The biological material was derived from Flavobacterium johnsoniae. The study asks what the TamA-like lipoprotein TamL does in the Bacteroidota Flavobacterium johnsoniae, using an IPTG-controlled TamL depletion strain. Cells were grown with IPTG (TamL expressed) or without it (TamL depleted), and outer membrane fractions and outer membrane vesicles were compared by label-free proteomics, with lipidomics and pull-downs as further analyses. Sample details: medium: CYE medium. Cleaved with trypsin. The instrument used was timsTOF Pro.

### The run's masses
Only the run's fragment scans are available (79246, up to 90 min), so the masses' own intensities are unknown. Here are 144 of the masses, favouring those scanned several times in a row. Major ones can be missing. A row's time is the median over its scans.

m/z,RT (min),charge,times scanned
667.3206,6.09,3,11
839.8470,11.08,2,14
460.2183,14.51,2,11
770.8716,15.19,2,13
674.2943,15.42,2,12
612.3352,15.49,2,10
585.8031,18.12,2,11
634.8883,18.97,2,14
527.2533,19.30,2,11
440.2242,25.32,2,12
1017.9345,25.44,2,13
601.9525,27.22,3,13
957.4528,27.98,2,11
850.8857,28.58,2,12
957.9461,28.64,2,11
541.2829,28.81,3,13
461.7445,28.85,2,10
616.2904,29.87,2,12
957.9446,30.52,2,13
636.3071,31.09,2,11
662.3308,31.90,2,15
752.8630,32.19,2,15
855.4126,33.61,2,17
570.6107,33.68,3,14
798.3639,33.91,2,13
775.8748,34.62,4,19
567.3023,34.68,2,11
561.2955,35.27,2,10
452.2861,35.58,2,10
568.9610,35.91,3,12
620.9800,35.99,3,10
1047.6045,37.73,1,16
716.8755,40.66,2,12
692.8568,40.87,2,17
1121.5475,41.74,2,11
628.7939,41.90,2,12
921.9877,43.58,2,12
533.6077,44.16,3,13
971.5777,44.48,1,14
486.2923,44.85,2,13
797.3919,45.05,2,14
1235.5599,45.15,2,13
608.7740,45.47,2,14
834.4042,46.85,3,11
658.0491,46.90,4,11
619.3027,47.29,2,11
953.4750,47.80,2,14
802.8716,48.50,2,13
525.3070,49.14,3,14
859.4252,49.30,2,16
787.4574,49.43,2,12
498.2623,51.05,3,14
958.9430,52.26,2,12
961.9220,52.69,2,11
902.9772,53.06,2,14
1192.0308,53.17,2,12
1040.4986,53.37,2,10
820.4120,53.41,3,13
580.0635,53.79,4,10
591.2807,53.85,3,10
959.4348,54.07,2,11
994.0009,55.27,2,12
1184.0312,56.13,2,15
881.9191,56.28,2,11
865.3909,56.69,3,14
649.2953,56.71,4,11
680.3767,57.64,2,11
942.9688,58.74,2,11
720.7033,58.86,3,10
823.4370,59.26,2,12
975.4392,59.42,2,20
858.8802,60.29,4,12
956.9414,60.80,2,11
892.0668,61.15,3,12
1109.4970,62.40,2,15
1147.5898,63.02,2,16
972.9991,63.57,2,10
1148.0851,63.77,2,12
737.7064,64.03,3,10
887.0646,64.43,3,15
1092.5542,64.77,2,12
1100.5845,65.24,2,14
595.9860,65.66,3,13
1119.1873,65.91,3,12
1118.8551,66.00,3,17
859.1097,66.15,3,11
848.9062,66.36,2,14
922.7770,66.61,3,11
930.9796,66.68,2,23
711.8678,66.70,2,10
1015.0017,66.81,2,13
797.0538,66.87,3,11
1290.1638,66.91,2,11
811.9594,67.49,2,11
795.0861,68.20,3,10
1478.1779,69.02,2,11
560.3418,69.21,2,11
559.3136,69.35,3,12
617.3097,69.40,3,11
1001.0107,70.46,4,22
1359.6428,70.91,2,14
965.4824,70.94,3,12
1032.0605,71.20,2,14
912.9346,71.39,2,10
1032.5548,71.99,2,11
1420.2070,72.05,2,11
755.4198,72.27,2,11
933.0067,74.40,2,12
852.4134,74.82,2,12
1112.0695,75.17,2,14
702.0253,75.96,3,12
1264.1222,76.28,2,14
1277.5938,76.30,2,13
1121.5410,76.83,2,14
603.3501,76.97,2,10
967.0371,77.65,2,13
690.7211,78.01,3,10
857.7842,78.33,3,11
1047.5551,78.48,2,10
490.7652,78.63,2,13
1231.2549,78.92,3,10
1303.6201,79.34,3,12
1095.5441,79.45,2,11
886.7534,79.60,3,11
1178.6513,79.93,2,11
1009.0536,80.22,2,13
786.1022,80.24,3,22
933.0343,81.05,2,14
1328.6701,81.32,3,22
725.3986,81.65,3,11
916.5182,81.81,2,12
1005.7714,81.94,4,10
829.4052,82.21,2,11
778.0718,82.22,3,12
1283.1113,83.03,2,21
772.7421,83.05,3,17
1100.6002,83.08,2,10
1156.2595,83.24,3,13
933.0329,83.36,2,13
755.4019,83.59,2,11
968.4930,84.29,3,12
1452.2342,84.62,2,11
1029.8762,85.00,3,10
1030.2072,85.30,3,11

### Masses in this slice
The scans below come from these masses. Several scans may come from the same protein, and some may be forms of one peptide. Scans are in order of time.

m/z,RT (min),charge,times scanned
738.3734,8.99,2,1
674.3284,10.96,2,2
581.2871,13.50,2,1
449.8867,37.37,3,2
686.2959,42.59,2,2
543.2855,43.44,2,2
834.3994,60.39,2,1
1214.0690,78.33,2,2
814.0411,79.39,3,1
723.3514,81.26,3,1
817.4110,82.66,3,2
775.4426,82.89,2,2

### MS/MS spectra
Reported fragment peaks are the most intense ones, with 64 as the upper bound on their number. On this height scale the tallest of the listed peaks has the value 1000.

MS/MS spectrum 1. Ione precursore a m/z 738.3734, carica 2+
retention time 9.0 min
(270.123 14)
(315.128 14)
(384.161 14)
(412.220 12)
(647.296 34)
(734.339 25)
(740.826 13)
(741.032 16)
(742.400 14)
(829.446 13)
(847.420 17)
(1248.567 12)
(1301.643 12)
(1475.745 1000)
Shortlist:
1) KVSNAEISSEQQR	0.90
Protein: Hypothetical lipoprotein (Fjoh_2799, A5FG54)
Fragment matches:
- b_4-NH3, 412.22
- y_5, 647.30
- y_6, 734.34
- b_7, 742.40
- b_8, 829.45
- y_7, 847.42
- y_11, 1248.57
- b_12, 1301.64
- prec, 1475.75

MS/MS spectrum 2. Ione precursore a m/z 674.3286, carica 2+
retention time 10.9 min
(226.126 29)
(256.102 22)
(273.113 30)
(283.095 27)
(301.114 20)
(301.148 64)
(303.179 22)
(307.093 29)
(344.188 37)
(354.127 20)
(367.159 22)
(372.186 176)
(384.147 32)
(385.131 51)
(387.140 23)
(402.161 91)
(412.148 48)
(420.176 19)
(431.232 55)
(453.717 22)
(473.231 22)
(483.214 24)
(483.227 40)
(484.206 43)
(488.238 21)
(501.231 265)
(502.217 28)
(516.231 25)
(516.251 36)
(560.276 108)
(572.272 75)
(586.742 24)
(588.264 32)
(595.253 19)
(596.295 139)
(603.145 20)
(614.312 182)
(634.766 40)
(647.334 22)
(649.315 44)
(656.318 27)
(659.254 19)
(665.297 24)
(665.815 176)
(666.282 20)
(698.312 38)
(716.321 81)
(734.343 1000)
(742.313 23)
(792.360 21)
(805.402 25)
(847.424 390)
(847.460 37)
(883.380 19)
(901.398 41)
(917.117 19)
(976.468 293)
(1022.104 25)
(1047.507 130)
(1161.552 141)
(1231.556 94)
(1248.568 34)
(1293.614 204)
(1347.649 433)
Against scan 1, the neutral mass is about 128.09 Da lighter. Shared peaks include scan 1's y_6, y_7 and y_11. Shifted by that mass: that scan's b_7 to 614.31 (b_6 here).
Shortlist:
1) VSNAEISSEQQR	0.99
Protein: Hypothetical lipoprotein (Fjoh_2799, A5FG54)
Fragment matches:
- b_3, 301.15
- y_2, 303.18
- b_4, 372.19
- int(SNAE), 402.16
- y_3, 431.23
- a_5, 473.23
- b_5-H2O, 483.21
- b_5-NH3, 484.21
- b_5, 501.23
- y_4, 560.28
- y_10-H2O++, 572.27
- b_6-H2O, 596.30
- b_6, 614.31
- prec-NH3++, 665.82
- y_6-H2O, 716.32
- y_6, 734.34
- y_7, 847.42
- y_8, 976.47
- y_9, 1047.51
- y_10, 1161.55
- y_11-NH3, 1231.56
- y_11, 1248.57
- prec, 1347.65

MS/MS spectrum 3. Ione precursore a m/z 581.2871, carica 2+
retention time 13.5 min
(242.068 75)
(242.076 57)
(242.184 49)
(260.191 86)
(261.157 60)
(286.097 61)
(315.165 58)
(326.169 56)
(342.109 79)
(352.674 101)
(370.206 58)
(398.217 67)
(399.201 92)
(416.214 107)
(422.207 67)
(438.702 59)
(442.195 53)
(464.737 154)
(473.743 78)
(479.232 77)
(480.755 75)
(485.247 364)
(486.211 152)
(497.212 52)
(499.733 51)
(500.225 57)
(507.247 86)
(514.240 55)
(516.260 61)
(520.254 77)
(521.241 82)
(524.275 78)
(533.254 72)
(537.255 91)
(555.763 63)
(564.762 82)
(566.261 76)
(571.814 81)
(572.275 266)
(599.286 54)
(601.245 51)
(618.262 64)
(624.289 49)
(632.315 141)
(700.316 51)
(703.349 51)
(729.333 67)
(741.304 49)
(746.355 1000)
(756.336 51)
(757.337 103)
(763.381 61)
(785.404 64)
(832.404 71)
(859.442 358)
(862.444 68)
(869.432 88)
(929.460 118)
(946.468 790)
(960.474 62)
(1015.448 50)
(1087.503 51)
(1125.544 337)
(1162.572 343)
Shortlist:
1) NTSINFSHNK	0.99
Protein: SusC-like TonB-dependent receptor (Fjoh_4671, A5FAV4)
Fragment matches:
- y_2, 261.16
- int(SIN), 315.17
- y_3, 398.22
- b_4, 416.21
- y_8-H2O++, 464.74
- y_8++, 473.74
- y_4, 485.25
- int(NFSH), 486.21
- y_9++, 524.28
- prec-H2O++, 572.28
- y_5, 632.32
- y_6-NH3, 729.33
- y_6, 746.36
- y_7, 859.44
- y_8-NH3, 929.46
- y_8, 946.47
- b_9, 1015.45

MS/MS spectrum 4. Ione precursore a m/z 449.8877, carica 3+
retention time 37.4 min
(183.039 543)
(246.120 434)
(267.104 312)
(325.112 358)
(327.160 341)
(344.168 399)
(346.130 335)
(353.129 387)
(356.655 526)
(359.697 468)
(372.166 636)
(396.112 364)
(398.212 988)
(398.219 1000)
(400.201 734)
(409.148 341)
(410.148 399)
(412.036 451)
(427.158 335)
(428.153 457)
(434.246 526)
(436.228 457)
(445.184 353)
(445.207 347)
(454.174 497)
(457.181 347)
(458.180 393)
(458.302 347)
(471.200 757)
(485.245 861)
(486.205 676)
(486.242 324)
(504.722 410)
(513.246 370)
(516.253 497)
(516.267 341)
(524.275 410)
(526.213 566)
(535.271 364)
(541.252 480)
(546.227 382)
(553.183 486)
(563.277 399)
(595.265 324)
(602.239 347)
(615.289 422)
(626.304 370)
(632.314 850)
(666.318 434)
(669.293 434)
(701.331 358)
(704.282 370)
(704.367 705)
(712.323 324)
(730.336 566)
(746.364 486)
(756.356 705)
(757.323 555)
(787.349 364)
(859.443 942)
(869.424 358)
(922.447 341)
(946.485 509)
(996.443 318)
Compared with scan 3, the neutral mass is about 186.08 Da heavier. Shared peaks include scan 3's y_3, y_4, y_5, y_6, y_7, y_8 and y_9++.
Shortlist:
1) WNTSINFSHNK	0.99
Protein: SusC-like TonB-dependent receptor (Fjoh_4671, A5FAV4)
Fragment matches:
- int(FSH), 372.17
- y_3, 398.21
- b_4-H2O, 471.20
- y_4, 485.25
- y_9++, 524.28
- y_5-NH3, 615.29
- y_5, 632.31
- y_6, 746.36
- y_7, 859.44
- y_8, 946.49

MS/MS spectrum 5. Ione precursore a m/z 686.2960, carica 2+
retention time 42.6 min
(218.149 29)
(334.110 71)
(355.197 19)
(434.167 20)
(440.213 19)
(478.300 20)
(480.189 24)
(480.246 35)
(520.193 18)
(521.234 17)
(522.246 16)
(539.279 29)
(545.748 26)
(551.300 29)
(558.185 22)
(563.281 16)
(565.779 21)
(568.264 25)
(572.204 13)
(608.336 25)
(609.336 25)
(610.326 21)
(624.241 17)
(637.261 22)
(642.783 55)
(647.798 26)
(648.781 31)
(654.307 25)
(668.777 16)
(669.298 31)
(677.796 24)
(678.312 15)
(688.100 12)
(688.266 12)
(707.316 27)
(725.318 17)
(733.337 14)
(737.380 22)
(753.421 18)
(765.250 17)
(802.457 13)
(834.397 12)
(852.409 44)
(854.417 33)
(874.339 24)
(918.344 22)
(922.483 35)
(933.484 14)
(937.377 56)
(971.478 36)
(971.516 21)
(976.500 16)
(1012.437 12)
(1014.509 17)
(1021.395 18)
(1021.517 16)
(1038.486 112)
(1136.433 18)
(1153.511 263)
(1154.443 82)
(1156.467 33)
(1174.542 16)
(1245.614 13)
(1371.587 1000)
Shortlist:
1) SMDWDEKFDAK	0.99
Protein: Hypothetical lipoprotein (Fjoh_2799, A5FG54)
Fragment matches:
- y_2, 218.15
- b_3, 334.11
- y_4, 480.25
- y_5, 608.34
- y_10++, 642.78
- y_6, 737.38
- y_7-H2O, 834.40
- y_7, 852.41
- b_7-H2O, 874.34
- b_8-H2O, 1021.40
- y_8, 1038.49
- b_9-H2O, 1136.43
- y_9, 1153.51
- b_9, 1154.44
- prec, 1371.59

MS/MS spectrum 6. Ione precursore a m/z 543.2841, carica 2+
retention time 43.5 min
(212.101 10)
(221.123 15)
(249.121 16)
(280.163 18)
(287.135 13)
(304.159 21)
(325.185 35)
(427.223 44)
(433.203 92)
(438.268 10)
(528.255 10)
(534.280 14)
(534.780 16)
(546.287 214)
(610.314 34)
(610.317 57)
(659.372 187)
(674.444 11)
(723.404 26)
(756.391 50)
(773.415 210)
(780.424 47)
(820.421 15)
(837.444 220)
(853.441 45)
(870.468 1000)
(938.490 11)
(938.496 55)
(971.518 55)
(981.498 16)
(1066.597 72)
Shortlist:
1) FTGGLTNTFK	0.50
2) FTGGITNTFK	0.50
Protein: SusC-like TonB-dependent receptor (Fjoh_4671, A5FAV4)
Fragment matches under the best match:
- b_2, 249.12
- prec-H2O++, 534.28
- prec-H2O++ isotope, 534.78
- y_5, 610.32
- y_6, 723.40
- y_7, 780.42
- y_8-NH3, 820.42
- y_8, 837.44
- y_9, 938.50

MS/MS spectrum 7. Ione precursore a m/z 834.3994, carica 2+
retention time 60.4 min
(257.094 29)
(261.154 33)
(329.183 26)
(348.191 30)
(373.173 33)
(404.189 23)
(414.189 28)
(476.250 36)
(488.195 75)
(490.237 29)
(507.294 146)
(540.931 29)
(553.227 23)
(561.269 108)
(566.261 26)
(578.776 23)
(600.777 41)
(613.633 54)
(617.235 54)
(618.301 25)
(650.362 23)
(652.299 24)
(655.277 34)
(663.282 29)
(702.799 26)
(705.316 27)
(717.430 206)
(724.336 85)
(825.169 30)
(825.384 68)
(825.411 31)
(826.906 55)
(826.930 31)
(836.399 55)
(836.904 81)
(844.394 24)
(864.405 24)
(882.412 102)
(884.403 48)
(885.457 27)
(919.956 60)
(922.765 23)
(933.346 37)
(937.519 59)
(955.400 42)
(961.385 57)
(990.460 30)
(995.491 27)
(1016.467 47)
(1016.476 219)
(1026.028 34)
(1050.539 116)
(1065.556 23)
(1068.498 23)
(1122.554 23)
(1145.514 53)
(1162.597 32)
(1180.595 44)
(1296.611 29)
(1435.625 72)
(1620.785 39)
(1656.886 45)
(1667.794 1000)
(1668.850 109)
Shortlist:
1) TN[Deamidated]GVDENGYPLFVNK	0.95
Protein: SusC-like TonB-dependent receptor (Fjoh_4671, A5FAV4)
Fragment matches:
- y_2, 261.15
- b_4, 373.17
- b_5, 488.20
- y_4, 507.29
- b_6, 617.24
- y_6, 717.43
- prec-H2O++, 825.38
- b_9-H2O, 933.35
- y_8, 937.52
- y_10-H2O, 1162.60
- y_10, 1180.60
- prec, 1667.79

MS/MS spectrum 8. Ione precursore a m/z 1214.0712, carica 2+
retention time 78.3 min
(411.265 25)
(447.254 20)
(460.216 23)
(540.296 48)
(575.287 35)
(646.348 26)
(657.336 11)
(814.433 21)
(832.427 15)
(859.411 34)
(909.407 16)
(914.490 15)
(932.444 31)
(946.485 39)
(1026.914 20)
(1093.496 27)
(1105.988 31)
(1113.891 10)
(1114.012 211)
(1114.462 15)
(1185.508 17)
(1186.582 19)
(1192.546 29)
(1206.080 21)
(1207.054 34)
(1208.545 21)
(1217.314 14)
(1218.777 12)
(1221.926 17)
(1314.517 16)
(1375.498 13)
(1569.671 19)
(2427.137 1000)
Shortlist:
1) SLPLEN[Deamidated]GFEFTNMNWAQVSNK	0.40
2) SLPLENGFEFTN[Deamidated]MNWAQVSNK	0.35
3) SLPLENGFEFTNMN[Deamidated]WAQVSNK	0.10
Protein: SusC-like TonB-dependent receptor (Fjoh_4671, A5FAV4)
Fragment matches under the best match:
- b_4, 411.27
- y_4, 447.25
- b_5, 540.30
- y_6, 646.35
- y_7-H2O, 814.43
- y_7, 832.43
- b_8, 859.41
- y_8, 946.49
- y_19++, 1114.01

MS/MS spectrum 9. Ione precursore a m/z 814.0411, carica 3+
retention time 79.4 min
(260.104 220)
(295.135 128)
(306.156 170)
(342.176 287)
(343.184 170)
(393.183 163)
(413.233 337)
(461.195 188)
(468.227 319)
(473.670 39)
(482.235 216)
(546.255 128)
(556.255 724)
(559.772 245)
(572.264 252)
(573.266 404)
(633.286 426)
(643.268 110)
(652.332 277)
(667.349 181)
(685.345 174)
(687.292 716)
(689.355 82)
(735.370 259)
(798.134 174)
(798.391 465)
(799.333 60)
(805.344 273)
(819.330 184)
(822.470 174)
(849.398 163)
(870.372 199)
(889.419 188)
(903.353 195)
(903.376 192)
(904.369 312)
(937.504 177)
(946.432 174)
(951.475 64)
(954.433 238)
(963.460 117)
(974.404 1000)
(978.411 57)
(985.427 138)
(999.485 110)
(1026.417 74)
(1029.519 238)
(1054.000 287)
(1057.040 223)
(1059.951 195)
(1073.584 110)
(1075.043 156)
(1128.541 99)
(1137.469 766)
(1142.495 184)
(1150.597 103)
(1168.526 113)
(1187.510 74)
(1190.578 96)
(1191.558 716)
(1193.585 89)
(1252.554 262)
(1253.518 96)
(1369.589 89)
Shortlist:
1) NQVETLNYLDIYASEMSYMR	0.99
Protein: SusC-like TonB-dependent receptor (Fjoh_4671, A5FAV4)
Fragment matches:
- y_2, 306.16
- b_3, 342.18
- y_4, 556.26
- b_5, 572.26
- b_6-H2O, 667.35
- b_6, 685.35
- y_5, 687.29
- y_7, 903.38
- y_8, 974.40
- y_9, 1137.47
- b_10, 1190.58

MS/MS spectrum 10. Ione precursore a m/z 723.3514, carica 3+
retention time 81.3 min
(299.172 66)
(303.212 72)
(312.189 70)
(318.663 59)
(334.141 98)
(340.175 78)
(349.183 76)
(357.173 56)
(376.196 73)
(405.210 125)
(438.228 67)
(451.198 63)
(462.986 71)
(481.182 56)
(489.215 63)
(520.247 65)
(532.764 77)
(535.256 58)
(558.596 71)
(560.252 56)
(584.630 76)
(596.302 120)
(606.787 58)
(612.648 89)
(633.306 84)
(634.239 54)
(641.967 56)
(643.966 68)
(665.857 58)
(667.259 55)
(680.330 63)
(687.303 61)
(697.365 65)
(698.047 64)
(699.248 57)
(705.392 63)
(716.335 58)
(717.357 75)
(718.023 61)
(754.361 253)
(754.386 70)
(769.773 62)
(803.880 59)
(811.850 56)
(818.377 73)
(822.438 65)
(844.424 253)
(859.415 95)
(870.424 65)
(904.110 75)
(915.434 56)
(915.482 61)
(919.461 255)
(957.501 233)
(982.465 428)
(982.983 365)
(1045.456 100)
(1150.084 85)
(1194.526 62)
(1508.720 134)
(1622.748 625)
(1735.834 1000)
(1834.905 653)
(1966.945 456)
Shortlist:
1) GFEVLDC[Carbamidomethyl]FDKIFTTNSFK	0.99
Protein: Ribose-phosphate pyrophosphokinase (Fjoh_0755, A5FLY3)
Fragment matches:
- b_3, 334.14
- y_6-H2O++, 340.18
- y_6++, 349.18
- y_5, 596.30
- y_6-NH3, 680.33
- y_6, 697.37
- prec-H2O+++, 717.36
- y_12++, 754.36
- y_7, 844.42
- y_14-H2O++, 859.42
- y_8, 957.50
- y_16++, 982.47
- b_10-NH3, 1194.53
- y_13, 1622.75
- y_14, 1735.83
- y_15, 1834.91

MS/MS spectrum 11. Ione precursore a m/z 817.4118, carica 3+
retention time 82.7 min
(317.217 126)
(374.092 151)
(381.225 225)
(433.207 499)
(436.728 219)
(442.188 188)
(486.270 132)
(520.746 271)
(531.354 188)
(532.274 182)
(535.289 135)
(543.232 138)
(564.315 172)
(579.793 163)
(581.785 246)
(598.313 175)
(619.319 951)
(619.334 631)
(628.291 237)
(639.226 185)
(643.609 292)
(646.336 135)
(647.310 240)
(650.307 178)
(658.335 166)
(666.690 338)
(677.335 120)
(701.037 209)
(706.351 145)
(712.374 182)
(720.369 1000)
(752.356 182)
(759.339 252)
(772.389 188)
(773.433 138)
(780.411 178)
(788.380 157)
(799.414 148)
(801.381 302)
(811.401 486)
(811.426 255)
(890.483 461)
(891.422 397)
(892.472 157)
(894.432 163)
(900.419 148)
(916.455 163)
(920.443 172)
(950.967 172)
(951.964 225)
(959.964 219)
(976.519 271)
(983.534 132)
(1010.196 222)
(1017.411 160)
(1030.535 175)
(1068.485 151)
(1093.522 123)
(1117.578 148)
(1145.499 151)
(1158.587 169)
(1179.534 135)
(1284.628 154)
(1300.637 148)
Shortlist:
1) LVDGFPDFPGIISDSGLTPAEFR	0.90
Protein: SusC-like TonB-dependent receptor (Fjoh_4671, A5FAV4)
Fragment matches:
- y_8-H2O++, 436.73
- b_5, 532.27
- y_5, 619.32
- y_6, 720.37
- y_15++, 780.41
- prec-H2O+++, 811.40
- y_8, 890.48
- b_8, 891.42
- y_18-H2O++, 950.97
- y_18++, 959.96
- b_11, 1158.59

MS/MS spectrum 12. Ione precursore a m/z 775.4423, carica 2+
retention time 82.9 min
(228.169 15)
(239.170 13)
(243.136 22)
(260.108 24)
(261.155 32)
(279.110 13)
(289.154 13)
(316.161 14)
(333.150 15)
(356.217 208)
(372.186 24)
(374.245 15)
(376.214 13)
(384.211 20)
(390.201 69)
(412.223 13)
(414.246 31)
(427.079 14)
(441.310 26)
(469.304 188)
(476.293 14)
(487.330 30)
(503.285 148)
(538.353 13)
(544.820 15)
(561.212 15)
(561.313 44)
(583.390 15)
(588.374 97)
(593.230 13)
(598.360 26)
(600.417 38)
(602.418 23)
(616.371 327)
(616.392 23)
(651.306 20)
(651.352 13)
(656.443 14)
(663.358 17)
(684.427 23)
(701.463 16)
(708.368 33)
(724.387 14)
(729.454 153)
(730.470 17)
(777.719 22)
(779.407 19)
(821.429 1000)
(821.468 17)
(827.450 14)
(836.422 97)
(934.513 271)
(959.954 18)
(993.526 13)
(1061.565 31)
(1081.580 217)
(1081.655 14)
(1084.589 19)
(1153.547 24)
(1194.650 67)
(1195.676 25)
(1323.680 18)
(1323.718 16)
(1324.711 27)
Shortlist:
1) IIELFIPYFPAAR	0.99
Protein: Ribose-phosphate pyrophosphokinase (Fjoh_0755, A5FLY3)
Fragment matches:
- int(IE), 243.14
- b_3, 356.22
- int(LFI), 374.25
- int(ELF), 390.20
- y_4, 414.25
- a_4, 441.31
- b_4, 469.30
- int(IELF), 503.29
- y_5, 561.31
- a_5, 588.37
- b_5-H2O, 598.36
- b_5, 616.37
- a_6, 701.46
- y_6, 724.39
- b_6, 729.45
- y_7, 821.43
- y_8, 934.51
- y_9, 1081.58
- y_11, 1323.72

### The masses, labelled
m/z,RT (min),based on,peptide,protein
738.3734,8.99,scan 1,KVSNAEISSEQQR,Hypothetical lipoprotein (A5FG54)
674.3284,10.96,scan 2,VSNAEISSEQQR,Hypothetical lipoprotein (A5FG54)
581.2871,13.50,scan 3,NTSINFSHNK,SusC-like TonB-dependent receptor (A5FAV4)
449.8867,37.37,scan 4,WNTSINFSHNK,SusC-like TonB-dependent receptor (A5FAV4)
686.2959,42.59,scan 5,SMDWDEKFDAK,Hypothetical lipoprotein (A5FG54)
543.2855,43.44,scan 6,FTGGLTNTFK (I or L uncertain),SusC-like TonB-dependent receptor (A5FAV4)
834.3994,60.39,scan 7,TN[Deamidated]GVDENGYPLFVNK,SusC-like TonB-dependent receptor (A5FAV4)
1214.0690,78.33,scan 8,SLPLEN[Deamidated]GFEFTNMNWAQVSNK (site uncertain),SusC-like TonB-dependent receptor (A5FAV4)
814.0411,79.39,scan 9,NQVETLNYLDIYASEMSYMR,SusC-like TonB-dependent receptor (A5FAV4)
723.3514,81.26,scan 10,GFEVLDC[Carbamidomethyl]FDKIFTTNSFK,Ribose-phosphate pyrophosphokinase (A5FLY3)
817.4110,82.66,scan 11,LVDGFPDFPGIISDSGLTPAEFR,SusC-like TonB-dependent receptor (A5FAV4)
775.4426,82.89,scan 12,IIELFIPYFPAAR,Ribose-phosphate pyrophosphokinase (A5FLY3)

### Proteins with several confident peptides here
- Scans 1, 2 and 5: 3 peptides of Hypothetical lipoprotein (Fjoh_2799, A5FG54). These scans cover residues 35-47 and 147-157 of its 161 residues.
- Scans 3, 4, 6, 7, 8, 9 and 11: 7 peptides of SusC-like TonB-dependent receptor (Fjoh_4671, A5FAV4). These scans cover residues 799-819, 837-847, 877-891, 904-926, 939-948 and 1024-1043 of its 1111 residues.
- Scans 10 and 12: 2 peptides of Ribose-phosphate pyrophosphokinase (Fjoh_0755, A5FLY3). These scans cover residues 73-85 and 244-261 of its 275 residues.